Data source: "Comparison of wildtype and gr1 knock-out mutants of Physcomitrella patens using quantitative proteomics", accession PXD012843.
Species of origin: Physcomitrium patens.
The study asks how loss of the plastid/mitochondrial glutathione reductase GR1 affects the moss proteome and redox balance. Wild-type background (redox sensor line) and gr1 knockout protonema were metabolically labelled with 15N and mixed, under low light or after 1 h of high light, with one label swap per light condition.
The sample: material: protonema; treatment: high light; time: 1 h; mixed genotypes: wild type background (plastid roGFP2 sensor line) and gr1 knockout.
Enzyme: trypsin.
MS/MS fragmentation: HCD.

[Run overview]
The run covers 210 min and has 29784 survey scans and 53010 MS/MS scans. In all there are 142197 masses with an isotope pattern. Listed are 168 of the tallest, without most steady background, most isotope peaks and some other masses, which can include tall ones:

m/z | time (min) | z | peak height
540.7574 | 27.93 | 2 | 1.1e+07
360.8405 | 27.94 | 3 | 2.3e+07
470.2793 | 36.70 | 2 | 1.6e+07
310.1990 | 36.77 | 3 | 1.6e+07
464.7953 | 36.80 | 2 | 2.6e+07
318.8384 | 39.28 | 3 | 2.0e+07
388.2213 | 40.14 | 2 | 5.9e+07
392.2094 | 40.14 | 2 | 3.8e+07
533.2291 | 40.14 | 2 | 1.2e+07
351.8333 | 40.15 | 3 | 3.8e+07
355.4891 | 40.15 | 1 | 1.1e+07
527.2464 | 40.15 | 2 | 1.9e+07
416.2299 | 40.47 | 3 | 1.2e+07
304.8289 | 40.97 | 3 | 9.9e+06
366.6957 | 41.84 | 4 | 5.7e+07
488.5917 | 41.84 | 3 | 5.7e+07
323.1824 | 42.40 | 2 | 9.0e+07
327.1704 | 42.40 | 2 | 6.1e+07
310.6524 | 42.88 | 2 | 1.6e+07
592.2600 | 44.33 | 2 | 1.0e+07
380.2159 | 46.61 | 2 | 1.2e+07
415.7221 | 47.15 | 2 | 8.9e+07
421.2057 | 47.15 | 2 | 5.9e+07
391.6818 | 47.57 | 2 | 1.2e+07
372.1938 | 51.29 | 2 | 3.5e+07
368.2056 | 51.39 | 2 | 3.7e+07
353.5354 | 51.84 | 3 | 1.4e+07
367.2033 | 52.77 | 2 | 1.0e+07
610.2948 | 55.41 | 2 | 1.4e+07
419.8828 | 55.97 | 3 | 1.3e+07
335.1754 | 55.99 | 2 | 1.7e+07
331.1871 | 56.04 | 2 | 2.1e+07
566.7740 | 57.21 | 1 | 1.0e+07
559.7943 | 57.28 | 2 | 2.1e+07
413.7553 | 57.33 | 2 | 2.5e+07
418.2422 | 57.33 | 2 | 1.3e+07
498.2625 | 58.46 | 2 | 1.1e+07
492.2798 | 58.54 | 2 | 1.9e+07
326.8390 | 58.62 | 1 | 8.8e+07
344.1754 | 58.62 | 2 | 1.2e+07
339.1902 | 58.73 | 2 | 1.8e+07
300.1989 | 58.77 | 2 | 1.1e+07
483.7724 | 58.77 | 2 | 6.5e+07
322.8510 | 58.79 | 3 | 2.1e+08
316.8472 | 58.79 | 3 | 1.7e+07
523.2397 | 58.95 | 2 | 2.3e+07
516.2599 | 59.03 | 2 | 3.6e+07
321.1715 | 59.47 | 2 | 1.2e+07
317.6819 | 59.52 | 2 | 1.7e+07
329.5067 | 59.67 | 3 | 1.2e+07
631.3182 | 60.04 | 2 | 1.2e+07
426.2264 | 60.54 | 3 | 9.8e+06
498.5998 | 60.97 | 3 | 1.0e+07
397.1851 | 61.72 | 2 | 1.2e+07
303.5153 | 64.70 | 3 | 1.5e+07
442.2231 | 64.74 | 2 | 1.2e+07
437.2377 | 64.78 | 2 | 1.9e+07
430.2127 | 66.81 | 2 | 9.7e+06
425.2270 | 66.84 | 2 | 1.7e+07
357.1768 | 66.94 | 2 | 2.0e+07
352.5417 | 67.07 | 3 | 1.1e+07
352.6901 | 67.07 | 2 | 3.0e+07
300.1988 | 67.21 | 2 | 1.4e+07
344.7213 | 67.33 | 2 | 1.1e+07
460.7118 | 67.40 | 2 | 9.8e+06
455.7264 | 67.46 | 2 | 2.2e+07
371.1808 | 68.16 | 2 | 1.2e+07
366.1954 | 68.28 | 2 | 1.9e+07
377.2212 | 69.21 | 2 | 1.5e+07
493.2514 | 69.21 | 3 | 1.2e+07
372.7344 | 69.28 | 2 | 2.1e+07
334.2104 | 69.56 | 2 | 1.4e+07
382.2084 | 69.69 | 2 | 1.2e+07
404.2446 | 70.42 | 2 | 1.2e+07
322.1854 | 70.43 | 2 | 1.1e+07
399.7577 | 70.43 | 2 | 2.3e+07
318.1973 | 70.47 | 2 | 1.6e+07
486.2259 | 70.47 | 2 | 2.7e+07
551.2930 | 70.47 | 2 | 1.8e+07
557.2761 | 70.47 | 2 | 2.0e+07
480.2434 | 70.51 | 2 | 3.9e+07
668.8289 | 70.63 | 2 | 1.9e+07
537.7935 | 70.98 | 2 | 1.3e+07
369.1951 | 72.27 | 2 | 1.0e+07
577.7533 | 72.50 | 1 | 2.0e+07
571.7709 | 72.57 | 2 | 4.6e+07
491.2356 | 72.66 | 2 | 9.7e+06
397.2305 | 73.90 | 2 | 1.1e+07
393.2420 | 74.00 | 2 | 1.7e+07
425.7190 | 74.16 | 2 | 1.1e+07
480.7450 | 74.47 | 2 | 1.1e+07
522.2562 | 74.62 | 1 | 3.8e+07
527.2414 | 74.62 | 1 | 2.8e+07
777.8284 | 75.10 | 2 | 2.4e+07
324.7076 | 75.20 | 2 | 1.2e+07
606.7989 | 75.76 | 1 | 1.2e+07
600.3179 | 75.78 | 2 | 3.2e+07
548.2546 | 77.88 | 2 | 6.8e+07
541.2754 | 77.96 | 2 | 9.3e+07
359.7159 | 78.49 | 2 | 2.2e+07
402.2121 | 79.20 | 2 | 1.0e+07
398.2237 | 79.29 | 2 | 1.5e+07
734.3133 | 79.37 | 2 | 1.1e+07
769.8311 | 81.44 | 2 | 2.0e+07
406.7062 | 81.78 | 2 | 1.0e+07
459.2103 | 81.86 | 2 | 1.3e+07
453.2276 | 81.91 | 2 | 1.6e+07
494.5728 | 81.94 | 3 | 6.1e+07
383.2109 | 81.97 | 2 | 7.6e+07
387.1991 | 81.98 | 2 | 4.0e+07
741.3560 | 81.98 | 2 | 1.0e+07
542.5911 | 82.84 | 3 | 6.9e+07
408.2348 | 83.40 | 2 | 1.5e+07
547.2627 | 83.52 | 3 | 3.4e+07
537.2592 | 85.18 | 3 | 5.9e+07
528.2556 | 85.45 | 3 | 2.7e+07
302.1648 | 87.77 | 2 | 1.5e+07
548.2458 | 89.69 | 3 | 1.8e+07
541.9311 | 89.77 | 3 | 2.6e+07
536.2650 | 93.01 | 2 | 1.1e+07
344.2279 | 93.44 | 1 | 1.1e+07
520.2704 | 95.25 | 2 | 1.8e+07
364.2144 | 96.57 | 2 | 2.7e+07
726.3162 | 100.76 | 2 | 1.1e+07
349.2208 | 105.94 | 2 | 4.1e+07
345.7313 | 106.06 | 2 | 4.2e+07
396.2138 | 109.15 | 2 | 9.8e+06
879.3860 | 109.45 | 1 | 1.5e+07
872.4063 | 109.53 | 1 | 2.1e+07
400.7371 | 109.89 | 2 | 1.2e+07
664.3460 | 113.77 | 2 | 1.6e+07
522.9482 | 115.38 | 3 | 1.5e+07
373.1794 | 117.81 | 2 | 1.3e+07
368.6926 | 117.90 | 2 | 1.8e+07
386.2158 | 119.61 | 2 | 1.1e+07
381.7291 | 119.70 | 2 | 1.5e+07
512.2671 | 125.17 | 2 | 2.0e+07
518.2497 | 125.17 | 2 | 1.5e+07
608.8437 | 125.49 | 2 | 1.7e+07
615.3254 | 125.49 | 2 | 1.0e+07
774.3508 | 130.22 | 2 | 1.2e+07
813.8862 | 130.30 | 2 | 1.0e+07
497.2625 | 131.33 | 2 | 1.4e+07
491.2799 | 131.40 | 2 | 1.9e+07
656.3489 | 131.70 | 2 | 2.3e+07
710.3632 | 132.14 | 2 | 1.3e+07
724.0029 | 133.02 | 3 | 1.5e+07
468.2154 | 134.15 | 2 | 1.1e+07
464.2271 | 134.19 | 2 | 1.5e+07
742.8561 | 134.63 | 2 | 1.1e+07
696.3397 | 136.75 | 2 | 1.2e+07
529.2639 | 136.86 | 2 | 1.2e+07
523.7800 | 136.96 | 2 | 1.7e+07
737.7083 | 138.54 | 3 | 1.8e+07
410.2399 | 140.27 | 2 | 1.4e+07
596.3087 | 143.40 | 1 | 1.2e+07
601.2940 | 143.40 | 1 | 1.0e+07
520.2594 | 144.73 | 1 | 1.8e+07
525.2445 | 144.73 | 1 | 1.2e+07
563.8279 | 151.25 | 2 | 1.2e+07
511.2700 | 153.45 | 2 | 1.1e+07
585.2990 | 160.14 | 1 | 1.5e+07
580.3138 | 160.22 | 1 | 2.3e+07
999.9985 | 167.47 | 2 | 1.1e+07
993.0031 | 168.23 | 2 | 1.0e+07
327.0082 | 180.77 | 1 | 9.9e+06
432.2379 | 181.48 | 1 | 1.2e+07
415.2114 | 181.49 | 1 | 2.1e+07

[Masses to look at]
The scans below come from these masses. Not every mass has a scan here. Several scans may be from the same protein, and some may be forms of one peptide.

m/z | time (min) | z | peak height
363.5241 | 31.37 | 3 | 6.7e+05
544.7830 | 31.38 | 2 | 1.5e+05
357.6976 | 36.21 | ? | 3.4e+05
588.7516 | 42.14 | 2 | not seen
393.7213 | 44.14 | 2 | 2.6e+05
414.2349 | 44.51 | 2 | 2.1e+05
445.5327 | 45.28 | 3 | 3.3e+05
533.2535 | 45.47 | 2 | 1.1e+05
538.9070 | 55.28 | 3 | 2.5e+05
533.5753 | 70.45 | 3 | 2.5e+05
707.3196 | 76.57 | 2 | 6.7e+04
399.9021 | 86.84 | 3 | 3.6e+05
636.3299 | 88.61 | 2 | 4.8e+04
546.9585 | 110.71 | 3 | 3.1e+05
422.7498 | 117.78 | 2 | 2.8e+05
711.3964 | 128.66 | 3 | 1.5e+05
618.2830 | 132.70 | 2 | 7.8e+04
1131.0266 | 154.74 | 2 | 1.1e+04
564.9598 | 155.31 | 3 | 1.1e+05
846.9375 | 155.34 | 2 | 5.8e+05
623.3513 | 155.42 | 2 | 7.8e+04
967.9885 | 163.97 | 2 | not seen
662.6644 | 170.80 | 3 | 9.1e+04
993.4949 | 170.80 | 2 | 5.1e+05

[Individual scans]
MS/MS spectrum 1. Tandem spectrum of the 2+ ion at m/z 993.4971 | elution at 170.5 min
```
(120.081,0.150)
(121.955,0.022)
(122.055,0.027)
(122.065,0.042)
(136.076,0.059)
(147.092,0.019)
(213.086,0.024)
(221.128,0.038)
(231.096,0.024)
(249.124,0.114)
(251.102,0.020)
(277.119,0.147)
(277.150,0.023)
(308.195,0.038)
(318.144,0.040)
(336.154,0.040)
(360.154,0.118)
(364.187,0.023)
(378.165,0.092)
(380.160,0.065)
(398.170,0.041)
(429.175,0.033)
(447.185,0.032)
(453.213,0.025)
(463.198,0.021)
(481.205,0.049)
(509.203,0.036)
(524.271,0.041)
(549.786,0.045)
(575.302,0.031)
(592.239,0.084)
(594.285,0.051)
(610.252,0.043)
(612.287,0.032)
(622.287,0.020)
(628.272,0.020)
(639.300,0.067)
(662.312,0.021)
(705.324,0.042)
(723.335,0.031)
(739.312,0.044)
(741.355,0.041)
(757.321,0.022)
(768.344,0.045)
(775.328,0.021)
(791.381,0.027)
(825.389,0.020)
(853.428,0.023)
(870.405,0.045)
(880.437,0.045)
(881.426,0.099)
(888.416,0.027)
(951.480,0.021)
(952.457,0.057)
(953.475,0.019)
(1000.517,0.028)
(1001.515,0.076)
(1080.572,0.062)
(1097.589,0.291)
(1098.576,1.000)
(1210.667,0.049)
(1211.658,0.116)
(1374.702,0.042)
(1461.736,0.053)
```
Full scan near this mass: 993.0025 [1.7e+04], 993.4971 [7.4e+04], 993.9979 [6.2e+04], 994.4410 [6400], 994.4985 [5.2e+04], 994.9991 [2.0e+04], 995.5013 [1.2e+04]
Assignments: 575.302 is y5, 791.381 is y7, 1001.515 is y9, 1098.576 is y10, 549.786 is y10²⁺, 1211.658 is y11, 1374.702 is y12, 1461.736 is y13, 277.119 is b2, 378.165 is b3, 775.328 is b6, 888.416 is b7, 1080.572 is y10-H2O, 360.154 is b3-H2O, 757.321 is b6-H2O, 870.405 is b7-H2O, 249.124 is a2, 213.086 is internal-ET-H2O, 231.096 is internal-ET, 251.102 is internal-SY, 308.195 is internal-LPP, 318.144 is internal-TFS-H2O, 336.154 is internal-TFS, 364.187 is internal-SYL, 380.160 is internal-FSY-H2O, 398.170 is internal-FSY, 524.271 is internal-PPLTD, 639.300 is internal-PPLTDD, 120.081 is imm F, 136.076 is imm Y
Match: FETFSYLPPLTDDEIAK
Posterior probability: 0.99
Alternatives: none found
From: Ribulose bisphosphate carboxylase small subunit (Q9SXH1) (or a close relative)

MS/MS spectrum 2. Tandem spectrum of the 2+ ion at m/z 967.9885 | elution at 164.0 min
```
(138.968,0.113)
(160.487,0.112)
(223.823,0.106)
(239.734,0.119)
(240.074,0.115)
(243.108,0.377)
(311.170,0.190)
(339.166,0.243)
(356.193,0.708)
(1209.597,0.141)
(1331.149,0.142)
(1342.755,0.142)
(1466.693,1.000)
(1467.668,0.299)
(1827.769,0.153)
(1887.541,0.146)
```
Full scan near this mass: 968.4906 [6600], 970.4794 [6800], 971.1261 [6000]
Assignments: 1209.597 is y11, 1466.693 is y13, 243.108 is b2, 356.193 is b3, 339.166 is b3-NH3
Match: QNLIPC[+57.0215]IEFDTVGSVSR
Posterior probability: 0.90
Alternatives: none found
From: Ribulose bisphosphate carboxylase small subunit (Q9SXH1)

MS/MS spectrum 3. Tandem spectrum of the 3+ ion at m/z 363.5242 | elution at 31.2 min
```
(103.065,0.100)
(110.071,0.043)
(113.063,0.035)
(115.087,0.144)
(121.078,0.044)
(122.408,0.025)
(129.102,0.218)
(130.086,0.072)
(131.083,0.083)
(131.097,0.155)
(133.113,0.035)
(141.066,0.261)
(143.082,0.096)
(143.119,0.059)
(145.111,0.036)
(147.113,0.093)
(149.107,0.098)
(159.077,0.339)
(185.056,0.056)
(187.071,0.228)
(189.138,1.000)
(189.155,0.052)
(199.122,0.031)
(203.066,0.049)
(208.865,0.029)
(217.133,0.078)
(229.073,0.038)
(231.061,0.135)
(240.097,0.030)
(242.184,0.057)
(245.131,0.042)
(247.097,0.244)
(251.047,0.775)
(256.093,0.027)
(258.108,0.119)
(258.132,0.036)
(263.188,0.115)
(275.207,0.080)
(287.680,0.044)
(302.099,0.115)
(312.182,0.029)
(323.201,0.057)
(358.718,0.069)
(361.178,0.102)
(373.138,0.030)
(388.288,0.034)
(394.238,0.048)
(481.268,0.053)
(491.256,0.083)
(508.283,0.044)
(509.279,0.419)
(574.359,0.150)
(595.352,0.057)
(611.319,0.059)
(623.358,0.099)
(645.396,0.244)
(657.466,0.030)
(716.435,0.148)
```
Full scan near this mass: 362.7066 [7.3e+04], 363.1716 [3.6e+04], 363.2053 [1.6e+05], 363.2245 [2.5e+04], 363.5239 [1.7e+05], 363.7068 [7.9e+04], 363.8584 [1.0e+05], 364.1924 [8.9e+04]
Assignments: 147.113 is y1, 275.207 is y2, 388.288 is y3, 574.359 is y5, 287.680 is y5²⁺, 645.396 is y6, 323.201 is y6²⁺, 716.435 is y7, 358.718 is y7²⁺, 394.238 is y8²⁺, 187.071 is b2, 302.099 is b3, 373.138 is b4, 129.102 is y1-H2O, 130.086 is y1-NH3, 159.077 is a2, 258.108 is internal-DAA
Match: ADDAAAGELKK
Posterior probability: 0.99
Alternatives: none found
From: Aminomethyltransferase (LOC112281392, A0A2K1KNH7)

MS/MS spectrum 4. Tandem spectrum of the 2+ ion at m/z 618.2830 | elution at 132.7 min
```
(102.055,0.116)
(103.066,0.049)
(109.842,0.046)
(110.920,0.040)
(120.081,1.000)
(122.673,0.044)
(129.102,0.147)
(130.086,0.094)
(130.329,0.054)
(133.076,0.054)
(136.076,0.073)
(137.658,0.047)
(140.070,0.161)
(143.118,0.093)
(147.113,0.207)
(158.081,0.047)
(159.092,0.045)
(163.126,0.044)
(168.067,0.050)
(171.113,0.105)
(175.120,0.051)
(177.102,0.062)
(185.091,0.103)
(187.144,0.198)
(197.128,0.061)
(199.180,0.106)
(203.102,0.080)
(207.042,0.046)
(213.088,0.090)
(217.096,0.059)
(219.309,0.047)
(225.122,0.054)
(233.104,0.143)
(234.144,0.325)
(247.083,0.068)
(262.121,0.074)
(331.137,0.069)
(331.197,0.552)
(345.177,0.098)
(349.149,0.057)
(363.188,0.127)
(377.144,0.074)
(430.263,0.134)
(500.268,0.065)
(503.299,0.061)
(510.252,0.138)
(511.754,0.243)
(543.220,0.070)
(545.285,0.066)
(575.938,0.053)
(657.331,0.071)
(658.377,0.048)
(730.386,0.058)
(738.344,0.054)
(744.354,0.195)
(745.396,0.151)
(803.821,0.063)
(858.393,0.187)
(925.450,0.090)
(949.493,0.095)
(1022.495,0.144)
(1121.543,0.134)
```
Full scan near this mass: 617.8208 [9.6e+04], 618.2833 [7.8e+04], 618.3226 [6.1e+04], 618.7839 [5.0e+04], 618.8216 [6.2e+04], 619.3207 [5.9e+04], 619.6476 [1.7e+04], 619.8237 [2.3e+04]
Assignments: 147.113 is y1, 234.144 is y2, 363.188 is y3, 510.252 is y4, 657.331 is y5, 744.354 is y6, 858.393 is y7, 129.102 is y1-H2O, 130.086 is y1-NH3, 345.177 is y3-H2O, 213.088 is b2-H2O, 102.055 is a1, 203.102 is a2, 331.137 is internal-FNS-H2O, 349.149 is internal-FNS, 120.081 is imm F
Match: ETFNSFFESK
Posterior probability: 0.99
Alternatives: none found
From: Alanine--tRNA ligase (LOC112278428, A0A2K1IB12)

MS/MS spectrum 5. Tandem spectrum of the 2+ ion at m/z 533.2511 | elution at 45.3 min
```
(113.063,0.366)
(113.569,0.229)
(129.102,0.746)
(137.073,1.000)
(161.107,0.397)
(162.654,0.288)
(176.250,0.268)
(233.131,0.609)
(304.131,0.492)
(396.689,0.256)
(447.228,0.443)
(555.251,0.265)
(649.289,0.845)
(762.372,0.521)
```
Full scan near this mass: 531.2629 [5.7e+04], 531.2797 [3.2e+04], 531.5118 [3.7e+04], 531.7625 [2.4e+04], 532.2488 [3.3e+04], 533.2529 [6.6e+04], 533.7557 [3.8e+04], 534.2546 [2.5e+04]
Assignments: 447.228 is y4, 649.289 is y6, 762.372 is y7, 304.131 is b3, 129.102 is a2
Match: GVM[+15.9949]LSDGQSR
Posterior probability: 0.65
Alternatives: none found
From: S-(hydroxymethyl)glutathione dehydrogenase (LOC112290780, A0A2K1JM97), if the peptide is right

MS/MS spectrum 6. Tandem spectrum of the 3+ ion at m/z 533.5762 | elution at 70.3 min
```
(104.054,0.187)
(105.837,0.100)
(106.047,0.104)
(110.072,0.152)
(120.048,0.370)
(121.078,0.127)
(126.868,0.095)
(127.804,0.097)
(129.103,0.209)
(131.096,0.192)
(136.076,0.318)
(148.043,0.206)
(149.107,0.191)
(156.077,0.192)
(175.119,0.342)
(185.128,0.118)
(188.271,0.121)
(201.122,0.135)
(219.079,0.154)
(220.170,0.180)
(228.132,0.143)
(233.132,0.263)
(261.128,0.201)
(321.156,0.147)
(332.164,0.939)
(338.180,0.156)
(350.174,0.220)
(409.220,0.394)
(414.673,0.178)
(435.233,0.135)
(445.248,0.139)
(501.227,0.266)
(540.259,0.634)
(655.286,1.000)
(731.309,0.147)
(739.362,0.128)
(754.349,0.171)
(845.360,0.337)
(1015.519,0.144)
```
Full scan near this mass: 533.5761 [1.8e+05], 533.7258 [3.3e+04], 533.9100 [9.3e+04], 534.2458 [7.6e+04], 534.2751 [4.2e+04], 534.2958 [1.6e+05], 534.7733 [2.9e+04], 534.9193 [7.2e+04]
Assignments: 175.119 is y1, 338.180 is y2, 409.220 is y3, 540.259 is y4, 655.286 is y5, 754.349 is y6, 731.309 is b7, 845.360 is b8, 321.156 is y2-NH3, 414.673 is b8-NH3²⁺, 129.103 is a2, 104.054 is imm M, 136.076 is imm Y
Match: VGKDDTDNVDMAYR
Posterior probability: 0.99
Alternatives: none found
From: Alanine--tRNA ligase (LOC112278428, A0A2K1IB12)

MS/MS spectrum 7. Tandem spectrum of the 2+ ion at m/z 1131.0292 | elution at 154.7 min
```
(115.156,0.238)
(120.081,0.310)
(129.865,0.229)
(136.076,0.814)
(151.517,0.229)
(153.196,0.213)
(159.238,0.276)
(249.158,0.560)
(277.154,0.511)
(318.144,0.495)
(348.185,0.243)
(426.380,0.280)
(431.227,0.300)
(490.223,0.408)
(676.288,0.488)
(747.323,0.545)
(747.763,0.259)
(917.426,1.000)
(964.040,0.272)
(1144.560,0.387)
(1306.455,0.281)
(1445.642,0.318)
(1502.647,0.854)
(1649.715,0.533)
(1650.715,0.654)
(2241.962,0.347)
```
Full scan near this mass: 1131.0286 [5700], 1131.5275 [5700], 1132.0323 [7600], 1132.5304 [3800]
Assignments: 490.223 is y4, 676.288 is y6, 747.323 is y7, 917.426 is y9, 1144.560 is y11, 1445.642 is y14, 1502.647 is y15, 1649.715 is y16, 277.154 is b2, 348.185 is b3, 431.227 is b4-H2O, 249.158 is a2, 120.081 is imm F, 136.076 is imm Y, 1650.715 is y16 iso1
Match: LYATYFGGDENLGLAADDEAR
Posterior probability: 0.90
Alternatives: none found
From: Alanine--tRNA ligase (LOC112278428, A0A2K1IB12)

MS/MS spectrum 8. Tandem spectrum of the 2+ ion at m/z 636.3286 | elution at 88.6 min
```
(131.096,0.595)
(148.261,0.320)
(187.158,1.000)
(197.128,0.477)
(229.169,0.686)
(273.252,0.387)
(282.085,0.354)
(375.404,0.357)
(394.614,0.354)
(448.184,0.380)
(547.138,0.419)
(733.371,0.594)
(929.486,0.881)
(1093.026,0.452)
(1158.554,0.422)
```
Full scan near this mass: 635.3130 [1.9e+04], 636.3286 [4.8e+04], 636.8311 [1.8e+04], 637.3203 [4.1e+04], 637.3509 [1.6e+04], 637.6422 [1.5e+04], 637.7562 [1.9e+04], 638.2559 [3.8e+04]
Assignments: 733.371 is y7, 929.486 is y9, 1158.554 is y12
Match: IGGDPVLSEAGEK
Posterior probability: 0.90
Alternatives: none found
From: CBM20 domain-containing protein (LOC112274527, A0A2K1IRK6)

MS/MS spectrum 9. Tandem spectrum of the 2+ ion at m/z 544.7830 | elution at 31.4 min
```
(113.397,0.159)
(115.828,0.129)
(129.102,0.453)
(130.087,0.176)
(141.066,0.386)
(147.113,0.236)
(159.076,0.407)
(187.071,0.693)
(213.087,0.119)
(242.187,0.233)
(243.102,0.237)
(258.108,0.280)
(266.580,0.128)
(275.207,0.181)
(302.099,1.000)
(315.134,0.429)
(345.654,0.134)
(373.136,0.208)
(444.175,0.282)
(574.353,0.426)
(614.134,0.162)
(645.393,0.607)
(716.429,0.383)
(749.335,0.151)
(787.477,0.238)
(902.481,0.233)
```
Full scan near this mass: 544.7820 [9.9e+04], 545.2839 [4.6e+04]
The same neutral mass as scan 3, at another charge and at about the same time. The peaks in common include scan 3's b2, b3, b4, y1, y2, y5, y6 and y7.
Assignments: 147.113 is y1, 275.207 is y2, 574.353 is y5, 645.393 is y6, 716.429 is y7, 787.477 is y8, 902.481 is y9, 187.071 is b2, 302.099 is b3, 373.136 is b4, 444.175 is b5, 129.102 is y1-H2O, 130.087 is y1-NH3, 159.076 is a2, 242.187 is internal-LK, 258.108 is internal-DAA
Match: ADDAAAGELKK
Posterior probability: 0.99
Alternatives: none found
From: Aminomethyltransferase (LOC112281392, A0A2K1KNH7)

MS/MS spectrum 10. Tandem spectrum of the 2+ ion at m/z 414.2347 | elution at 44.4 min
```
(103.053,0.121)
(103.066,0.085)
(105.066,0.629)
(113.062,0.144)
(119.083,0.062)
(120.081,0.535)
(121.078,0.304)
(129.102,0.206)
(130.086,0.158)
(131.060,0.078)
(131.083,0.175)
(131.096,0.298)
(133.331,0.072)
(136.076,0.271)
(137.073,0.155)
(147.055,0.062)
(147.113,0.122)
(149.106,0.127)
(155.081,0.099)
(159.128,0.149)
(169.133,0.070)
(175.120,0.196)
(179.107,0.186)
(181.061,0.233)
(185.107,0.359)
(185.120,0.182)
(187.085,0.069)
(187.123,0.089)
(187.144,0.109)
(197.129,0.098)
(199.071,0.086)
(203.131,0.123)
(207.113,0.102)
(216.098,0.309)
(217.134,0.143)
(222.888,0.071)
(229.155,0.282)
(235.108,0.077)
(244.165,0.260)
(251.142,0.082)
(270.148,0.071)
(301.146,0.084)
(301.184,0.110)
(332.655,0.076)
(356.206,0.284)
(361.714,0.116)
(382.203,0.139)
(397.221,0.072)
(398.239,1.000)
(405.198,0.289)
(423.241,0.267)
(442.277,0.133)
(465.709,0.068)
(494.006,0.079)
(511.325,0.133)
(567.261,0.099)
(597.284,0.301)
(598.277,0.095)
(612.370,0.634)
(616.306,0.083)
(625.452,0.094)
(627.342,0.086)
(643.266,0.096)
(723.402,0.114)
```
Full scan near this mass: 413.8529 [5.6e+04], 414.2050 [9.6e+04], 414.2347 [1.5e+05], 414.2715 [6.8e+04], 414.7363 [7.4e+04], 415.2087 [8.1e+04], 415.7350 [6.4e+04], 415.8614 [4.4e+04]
Assignments: 147.113 is y1, 244.165 is y2, 301.184 is y3, 398.239 is y4, 511.325 is y5, 612.370 is y6, 216.098 is b2, 129.102 is y1-H2O, 130.086 is y1-NH3, 723.402 is y7-NH3, 361.714 is y7-H2O²⁺, 199.071 is b2-NH3
Match: SQTLPGPK
Posterior probability: 0.99
Alternatives: none found
From: Laccase (LOC112295570, A9RMK2)

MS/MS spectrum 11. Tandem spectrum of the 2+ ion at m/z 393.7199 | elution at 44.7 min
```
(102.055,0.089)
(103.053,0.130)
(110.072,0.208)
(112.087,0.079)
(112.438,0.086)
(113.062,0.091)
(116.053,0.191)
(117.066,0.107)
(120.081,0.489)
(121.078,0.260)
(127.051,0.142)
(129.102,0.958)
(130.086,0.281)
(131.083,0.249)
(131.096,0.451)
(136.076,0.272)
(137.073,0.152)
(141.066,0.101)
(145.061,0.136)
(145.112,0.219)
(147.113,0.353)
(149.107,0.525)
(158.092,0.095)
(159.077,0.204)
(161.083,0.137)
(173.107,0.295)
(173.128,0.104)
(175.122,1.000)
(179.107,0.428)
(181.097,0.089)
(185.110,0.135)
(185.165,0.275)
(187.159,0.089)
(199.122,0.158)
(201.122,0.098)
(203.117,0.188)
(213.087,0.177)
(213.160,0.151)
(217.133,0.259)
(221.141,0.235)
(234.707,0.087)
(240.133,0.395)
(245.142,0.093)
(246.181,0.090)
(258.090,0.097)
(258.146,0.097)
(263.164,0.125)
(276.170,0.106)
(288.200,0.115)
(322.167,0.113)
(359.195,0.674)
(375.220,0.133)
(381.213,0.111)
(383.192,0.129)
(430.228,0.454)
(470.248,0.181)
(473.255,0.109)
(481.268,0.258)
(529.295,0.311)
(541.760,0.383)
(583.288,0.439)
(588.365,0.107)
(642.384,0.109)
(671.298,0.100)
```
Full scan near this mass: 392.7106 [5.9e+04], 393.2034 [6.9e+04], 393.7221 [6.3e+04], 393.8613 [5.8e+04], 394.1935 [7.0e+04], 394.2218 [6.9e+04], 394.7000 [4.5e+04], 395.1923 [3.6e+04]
Assignments: 147.113 is y1, 359.195 is y3, 430.228 is y4, 529.295 is y5, 642.384 is y6, 145.061 is b2, 258.146 is b3, 129.102 is y1-H2O, 130.086 is y1-NH3, 127.051 is b2-H2O, 240.133 is b3-H2O, 117.066 is a2, 383.192 is internal-VAPD
Match: GSLVAPDK
Posterior probability: 0.98
Alternatives: none found
From: Alanine--tRNA ligase (LOC112278428, A0A2K1IB12)

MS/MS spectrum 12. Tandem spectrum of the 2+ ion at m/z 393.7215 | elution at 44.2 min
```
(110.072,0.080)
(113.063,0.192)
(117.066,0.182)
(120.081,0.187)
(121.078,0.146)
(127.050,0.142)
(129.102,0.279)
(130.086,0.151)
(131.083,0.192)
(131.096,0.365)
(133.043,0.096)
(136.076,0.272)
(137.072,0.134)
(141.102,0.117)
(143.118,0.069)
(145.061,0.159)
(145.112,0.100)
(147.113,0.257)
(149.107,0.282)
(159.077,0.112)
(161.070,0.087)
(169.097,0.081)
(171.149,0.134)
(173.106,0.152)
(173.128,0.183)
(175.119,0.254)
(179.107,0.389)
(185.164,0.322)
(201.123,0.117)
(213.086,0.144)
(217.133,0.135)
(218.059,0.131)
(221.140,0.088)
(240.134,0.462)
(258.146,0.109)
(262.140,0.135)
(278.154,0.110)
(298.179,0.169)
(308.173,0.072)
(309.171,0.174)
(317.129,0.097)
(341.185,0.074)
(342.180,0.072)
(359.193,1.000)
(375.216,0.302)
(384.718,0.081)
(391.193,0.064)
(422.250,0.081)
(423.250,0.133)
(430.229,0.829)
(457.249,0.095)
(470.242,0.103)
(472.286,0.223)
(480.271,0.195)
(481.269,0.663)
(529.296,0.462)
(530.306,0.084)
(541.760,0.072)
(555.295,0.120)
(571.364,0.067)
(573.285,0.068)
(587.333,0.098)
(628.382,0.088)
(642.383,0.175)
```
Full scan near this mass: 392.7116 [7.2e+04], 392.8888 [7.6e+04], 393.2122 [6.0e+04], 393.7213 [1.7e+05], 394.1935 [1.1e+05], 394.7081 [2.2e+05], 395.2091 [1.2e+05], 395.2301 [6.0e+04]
Same precursor as scan 11. Shared peaks include that scan's b2, b3, y1, y3, y4, y5 and y6.
Assignments: 147.113 is y1, 262.140 is y2, 359.193 is y3, 430.229 is y4, 529.296 is y5, 642.383 is y6, 145.061 is b2, 258.146 is b3, 129.102 is y1-H2O, 130.086 is y1-NH3, 341.185 is y3-H2O, 127.050 is b2-H2O, 240.134 is b3-H2O, 117.066 is a2, 384.718 is prec-H2O²⁺
Match: GSLVAPDK
Posterior probability: 0.99
Alternatives: none found
From: Alanine--tRNA ligase (LOC112278428, A0A2K1IB12)

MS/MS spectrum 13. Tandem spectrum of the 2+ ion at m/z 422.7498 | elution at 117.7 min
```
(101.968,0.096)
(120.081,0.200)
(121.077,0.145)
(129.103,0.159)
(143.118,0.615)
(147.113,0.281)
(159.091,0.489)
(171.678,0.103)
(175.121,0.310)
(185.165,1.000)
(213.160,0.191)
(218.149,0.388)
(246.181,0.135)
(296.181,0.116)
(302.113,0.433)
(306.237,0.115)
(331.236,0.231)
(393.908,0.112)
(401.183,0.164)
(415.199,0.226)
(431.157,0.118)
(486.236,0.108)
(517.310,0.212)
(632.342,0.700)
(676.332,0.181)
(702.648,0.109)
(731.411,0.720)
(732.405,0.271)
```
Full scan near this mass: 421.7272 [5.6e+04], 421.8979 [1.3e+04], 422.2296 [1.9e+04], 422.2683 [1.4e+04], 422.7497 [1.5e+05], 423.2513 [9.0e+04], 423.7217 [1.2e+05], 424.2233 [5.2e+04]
Assignments: 147.113 is y1, 218.149 is y2, 331.236 is y3, 517.310 is y4, 632.342 is y5, 731.411 is y6, 213.160 is b2, 129.103 is y1-H2O, 185.165 is a2, 302.113 is internal-DW, 401.183 is internal-VDW, 415.199 is internal-DWL, 486.236 is internal-DWLA, 159.091 is imm W
Match: IVDWLAK
Posterior probability: 0.99
Alternatives: none found
From: Chloroplast Hsp70-2 (D2XNF4)

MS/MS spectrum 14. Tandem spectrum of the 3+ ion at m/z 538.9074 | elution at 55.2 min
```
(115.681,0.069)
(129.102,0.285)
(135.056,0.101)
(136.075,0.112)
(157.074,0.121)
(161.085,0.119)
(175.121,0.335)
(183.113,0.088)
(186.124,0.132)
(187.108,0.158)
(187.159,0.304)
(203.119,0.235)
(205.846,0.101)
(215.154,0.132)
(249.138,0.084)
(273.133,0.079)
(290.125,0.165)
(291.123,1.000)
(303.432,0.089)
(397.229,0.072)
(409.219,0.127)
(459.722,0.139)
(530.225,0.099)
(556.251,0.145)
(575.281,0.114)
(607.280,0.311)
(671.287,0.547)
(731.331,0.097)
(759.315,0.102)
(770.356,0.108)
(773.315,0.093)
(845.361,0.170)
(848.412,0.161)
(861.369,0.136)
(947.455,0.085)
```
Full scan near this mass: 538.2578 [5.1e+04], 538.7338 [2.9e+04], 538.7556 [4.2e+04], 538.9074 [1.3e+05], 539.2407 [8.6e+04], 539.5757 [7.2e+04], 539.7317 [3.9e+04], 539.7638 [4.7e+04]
Compared with scan 6, this peptide measures about 15.99 Da heavier. Shared peaks include scan 6's b8, y1 and y3. Shifted by that mass: scan 6's y4 to 556.251, y5 to 671.287, y6 to 770.356.
Assignments: 175.121 is y1, 409.219 is y3, 556.251 is y4, 671.287 is y5, 770.356 is y6, 731.331 is b7, 845.361 is b8, 530.225 is b10²⁺, 129.102 is a2, 136.075 is imm Y
Match: VGKDDTDNVDM[+15.9949]AYR
Posterior probability: 0.90
Alternatives: none found
From: Alanine--tRNA ligase (LOC112278428, A0A2K1IB12)

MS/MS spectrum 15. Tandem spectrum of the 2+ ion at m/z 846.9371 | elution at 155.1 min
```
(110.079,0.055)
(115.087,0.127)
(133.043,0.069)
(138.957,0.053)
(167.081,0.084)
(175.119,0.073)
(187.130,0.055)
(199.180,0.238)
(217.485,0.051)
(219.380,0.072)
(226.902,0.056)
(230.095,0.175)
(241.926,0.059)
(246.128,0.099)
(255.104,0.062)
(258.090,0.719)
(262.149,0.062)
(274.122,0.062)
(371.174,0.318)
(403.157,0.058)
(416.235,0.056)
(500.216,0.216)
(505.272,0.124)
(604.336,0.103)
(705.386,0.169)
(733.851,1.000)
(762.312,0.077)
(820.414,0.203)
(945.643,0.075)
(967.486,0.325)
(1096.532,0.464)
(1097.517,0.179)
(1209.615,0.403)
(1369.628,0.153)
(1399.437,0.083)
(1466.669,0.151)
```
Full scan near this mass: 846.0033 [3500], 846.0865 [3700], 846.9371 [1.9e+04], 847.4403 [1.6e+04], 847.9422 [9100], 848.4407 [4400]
Assignments: 175.119 is y1, 262.149 is y2, 505.272 is y5, 604.336 is y6, 705.386 is y7, 820.414 is y8, 967.486 is y9, 1096.532 is y10, 1209.615 is y11, 1369.628 is y12, 1466.669 is y13, 733.851 is y13²⁺, 199.180 is a2, 230.095 is internal-PC[+57.0215]-CO, 246.128 is internal-C[+57.0215]I-CO, 258.090 is internal-PC[+57.0215], 274.122 is internal-C[+57.0215]I, 371.174 is internal-IPC[+57.0215], 500.216 is internal-PC[+57.0215]IE, 762.312 is internal-PC[+57.0215]IEFD, 133.043 is imm C(cam)
Match: LIPC[+57.0215]IEFDTVGSVSR
Posterior probability: 0.99
Alternatives: none found
From: Ribulose bisphosphate carboxylase small subunit (Q9SXH1)

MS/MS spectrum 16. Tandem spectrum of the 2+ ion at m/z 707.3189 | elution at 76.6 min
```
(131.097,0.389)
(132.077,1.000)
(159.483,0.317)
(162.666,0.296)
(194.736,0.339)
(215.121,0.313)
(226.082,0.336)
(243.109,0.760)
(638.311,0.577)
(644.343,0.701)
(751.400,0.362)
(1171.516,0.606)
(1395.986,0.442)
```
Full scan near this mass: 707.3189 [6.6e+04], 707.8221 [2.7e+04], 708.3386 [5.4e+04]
Assignments: 638.311 is y5, 751.400 is y6, 1171.516 is y10, 243.109 is b2, 226.082 is b2-NH3
Match: NQSDSMIYQAEK
Posterior probability: 0.90
Alternatives: none found
From: Chloroplast Hsp70-2 (D2XNF4)

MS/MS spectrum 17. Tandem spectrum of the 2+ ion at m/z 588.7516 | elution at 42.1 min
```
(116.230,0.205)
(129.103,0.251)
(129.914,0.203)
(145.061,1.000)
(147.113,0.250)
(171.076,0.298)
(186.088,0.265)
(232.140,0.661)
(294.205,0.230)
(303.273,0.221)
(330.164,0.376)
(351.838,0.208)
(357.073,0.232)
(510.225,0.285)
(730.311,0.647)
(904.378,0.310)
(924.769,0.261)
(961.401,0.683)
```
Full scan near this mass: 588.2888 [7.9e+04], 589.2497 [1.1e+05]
Assignments: 232.140 is y2, 510.225 is y4, 730.311 is y6, 904.378 is y8, 961.401 is y9, 145.061 is b2, 186.088 is internal-GAG
Match: SGAGSSGYYDGR
Posterior probability: 0.99
Alternatives: none found
From: Ribulose bisphosphate carboxylase small subunit (Q9SXH1)

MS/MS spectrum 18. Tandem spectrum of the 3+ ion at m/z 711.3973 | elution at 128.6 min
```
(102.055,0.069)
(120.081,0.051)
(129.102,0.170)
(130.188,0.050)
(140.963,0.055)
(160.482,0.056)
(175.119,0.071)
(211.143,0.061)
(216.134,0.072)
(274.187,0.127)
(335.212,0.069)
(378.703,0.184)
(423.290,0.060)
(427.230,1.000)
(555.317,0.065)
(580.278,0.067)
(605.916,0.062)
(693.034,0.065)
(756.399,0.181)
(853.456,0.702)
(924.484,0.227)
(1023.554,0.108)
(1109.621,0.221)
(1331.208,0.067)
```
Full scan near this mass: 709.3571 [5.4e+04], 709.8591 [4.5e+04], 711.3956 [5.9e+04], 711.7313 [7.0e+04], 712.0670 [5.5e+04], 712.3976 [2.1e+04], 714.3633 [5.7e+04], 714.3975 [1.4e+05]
Assignments: 175.119 is y1, 274.187 is y2, 756.399 is y7, 378.703 is y7²⁺, 853.456 is y8, 427.230 is y8²⁺, 924.484 is y9, 1023.554 is y10, 216.134 is b2, 1109.621 is b10, 555.317 is b10²⁺, 211.143 is internal-PL, 102.055 is imm E
Match: SKPLVIENVEVAPPQAGEVR
Posterior probability: 0.90
Alternatives: none found
From: S-(hydroxymethyl)glutathione dehydrogenase (LOC112290780, A0A2K1JM97)

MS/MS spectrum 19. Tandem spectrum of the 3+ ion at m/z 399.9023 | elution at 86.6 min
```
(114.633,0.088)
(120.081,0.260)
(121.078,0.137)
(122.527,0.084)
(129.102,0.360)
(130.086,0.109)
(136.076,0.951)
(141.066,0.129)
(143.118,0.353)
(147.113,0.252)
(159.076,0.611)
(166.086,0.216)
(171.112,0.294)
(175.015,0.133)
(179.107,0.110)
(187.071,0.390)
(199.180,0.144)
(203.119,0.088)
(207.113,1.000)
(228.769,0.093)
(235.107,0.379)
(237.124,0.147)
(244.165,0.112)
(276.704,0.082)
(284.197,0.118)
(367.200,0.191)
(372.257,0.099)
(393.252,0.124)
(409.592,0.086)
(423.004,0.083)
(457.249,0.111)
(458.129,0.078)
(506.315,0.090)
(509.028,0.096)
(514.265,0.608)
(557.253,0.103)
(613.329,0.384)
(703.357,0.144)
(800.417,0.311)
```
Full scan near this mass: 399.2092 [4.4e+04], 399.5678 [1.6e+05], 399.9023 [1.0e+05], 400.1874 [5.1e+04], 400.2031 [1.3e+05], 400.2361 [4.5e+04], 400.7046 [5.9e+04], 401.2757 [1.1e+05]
Assignments: 147.113 is y1, 244.165 is y2, 372.257 is y3, 703.357 is y6, 800.417 is y7, 457.249 is y8²⁺, 171.112 is b2, 284.197 is b3, 129.102 is y1-H2O, 130.086 is y1-NH3, 143.118 is a2, 557.253 is internal-PTDDK
Match: LGILPTDDKPK with an M+1 precursor
Posterior probability: 0.99
Alternatives: none found
From: Alanine--tRNA ligase (LOC112278428, A0A2K1IB12)

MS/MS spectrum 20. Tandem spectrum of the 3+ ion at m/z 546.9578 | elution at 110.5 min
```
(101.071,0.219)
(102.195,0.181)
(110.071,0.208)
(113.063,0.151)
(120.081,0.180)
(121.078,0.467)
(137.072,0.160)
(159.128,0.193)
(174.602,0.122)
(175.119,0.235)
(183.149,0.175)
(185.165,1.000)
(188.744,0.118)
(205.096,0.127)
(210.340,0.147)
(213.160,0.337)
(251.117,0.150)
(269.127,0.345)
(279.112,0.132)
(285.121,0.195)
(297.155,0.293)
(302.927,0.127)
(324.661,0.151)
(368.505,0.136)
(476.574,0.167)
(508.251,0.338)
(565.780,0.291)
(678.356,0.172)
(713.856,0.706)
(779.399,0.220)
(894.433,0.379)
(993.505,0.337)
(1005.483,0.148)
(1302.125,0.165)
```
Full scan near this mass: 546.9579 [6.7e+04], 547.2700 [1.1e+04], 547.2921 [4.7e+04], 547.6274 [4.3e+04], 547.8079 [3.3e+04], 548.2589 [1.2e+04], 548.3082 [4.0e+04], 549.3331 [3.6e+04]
Assignments: 175.119 is y1, 508.251 is y4, 678.356 is y6, 779.399 is y7, 894.433 is y8, 993.505 is y9, 565.780 is y10²⁺, 713.856 is y13²⁺, 213.160 is b2, 185.165 is a2, 205.096 is internal-GF, 297.155 is internal-PAQ, 101.071 is imm Q, 110.071 is imm H, 120.081 is imm F
Match: VLPAQHVDTGLGFER
Posterior probability: 0.99
Alternatives: none found
From: Alanine--tRNA ligase (LOC112278428, A0A2K1IB12)

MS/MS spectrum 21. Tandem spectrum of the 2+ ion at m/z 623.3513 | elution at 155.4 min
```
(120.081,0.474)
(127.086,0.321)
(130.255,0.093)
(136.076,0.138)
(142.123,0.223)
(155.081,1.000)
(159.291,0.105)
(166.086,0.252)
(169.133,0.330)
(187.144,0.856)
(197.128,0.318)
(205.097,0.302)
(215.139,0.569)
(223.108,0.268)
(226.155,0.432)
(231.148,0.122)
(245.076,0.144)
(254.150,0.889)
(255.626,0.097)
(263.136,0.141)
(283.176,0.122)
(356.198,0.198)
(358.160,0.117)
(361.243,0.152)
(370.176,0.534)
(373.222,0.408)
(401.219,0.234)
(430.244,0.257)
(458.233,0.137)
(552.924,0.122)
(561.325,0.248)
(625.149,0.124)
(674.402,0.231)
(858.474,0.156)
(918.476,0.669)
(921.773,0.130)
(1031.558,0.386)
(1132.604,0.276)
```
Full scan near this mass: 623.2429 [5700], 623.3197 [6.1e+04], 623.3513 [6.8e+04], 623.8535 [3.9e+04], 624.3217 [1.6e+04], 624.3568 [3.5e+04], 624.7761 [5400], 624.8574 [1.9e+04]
Assignments: 361.243 is y3, 561.325 is y5, 674.402 is y6, 918.476 is y8, 1031.558 is y9, 1132.604 is y10, 215.139 is b2, 197.128 is b2-H2O, 187.144 is a2, 358.160 is internal-IDE
Match: ITIDEIAELTK
Posterior probability: 0.99
Alternatives: none found
From: Ferredoxin-thioredoxin reductase catalytic chain, chloroplastic (LOC112280455, A0A2K1KWD8)

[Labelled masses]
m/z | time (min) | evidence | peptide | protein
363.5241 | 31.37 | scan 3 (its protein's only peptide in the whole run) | ADDAAAGELKK | Aminomethyltransferase (A0A2K1KNH7) (rests on one peptide)
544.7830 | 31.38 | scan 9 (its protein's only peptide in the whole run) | ADDAAAGELKK | Aminomethyltransferase (A0A2K1KNH7) (rests on one peptide)
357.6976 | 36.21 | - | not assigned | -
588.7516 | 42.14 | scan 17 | SGAGSSGYYDGR | Ribulose bisphosphate carboxylase small subunit (Q9SXH1)
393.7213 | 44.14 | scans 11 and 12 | GSLVAPDK | Alanine--tRNA ligase (A0A2K1IB12)
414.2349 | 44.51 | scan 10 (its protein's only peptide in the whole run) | SQTLPGPK | Laccase (A9RMK2) (rests on one peptide)
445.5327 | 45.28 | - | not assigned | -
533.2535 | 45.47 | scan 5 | GVM[+15.9949]LSDGQSR (uncertain) | S-(hydroxymethyl)glutathione dehydrogenase (A0A2K1JM97), if the peptide is right
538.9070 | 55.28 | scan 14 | VGKDDTDNVDM[+15.9949]AYR | Alanine--tRNA ligase (A0A2K1IB12)
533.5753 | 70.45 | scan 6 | VGKDDTDNVDMAYR | Alanine--tRNA ligase (A0A2K1IB12)
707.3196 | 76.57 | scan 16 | NQSDSMIYQAEK | Chloroplast Hsp70-2 (D2XNF4)
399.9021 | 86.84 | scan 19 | LGILPTDDKPK with an M+1 precursor | Alanine--tRNA ligase (A0A2K1IB12)
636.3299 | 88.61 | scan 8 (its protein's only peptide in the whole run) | IGGDPVLSEAGEK | CBM20 domain-containing protein (A0A2K1IRK6) (rests on one peptide)
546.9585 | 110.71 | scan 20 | VLPAQHVDTGLGFER | Alanine--tRNA ligase (A0A2K1IB12)
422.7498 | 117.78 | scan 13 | IVDWLAK | Chloroplast Hsp70-2 (D2XNF4)
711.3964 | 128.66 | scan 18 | SKPLVIENVEVAPPQAGEVR | S-(hydroxymethyl)glutathione dehydrogenase (A0A2K1JM97)
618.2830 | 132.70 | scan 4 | ETFNSFFESK | Alanine--tRNA ligase (A0A2K1IB12)
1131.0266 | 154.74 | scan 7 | LYATYFGGDENLGLAADDEAR | Alanine--tRNA ligase (A0A2K1IB12)
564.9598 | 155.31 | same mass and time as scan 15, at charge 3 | LIPC[+57.0215]IEFDTVGSVSR | Ribulose bisphosphate carboxylase small subunit (Q9SXH1)
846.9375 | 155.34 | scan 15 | LIPC[+57.0215]IEFDTVGSVSR | Ribulose bisphosphate carboxylase small subunit (Q9SXH1)
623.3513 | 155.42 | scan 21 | ITIDEIAELTK | Ferredoxin-thioredoxin reductase catalytic chain, chloroplastic (A0A2K1KWD8)
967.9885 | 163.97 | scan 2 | QNLIPC[+57.0215]IEFDTVGSVSR | Ribulose bisphosphate carboxylase small subunit (Q9SXH1)
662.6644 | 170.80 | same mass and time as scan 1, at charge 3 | FETFSYLPPLTDDEIAK | Ribulose bisphosphate carboxylase small subunit (Q9SXH1) (or a close relative)
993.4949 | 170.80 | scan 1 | FETFSYLPPLTDDEIAK | Ribulose bisphosphate carboxylase small subunit (Q9SXH1) (or a close relative)

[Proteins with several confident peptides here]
- Scans 1, 2, 15 and 17: 4 peptides of Ribulose bisphosphate carboxylase small subunit (Q9SXH1). These scans cover residues 103-119, 127-143 and 147-158 of its 214 residues. 1 of the peptides could also come from a close relative.
- Scans 4, 6, 7, 11, 12, 14, 19 and 20: 6 peptides of Alanine--tRNA ligase (LOC112278428, A0A2K1IB12). These scans cover residues 38-47, 159-179, 257-271, 308-321, 501-511 and 638-645 of its 974 residues.
- Scans 13 and 16: 2 peptides of Chloroplast Hsp70-2 (D2XNF4). These scans cover residues 304-310 and 605-616 of its 707 residues.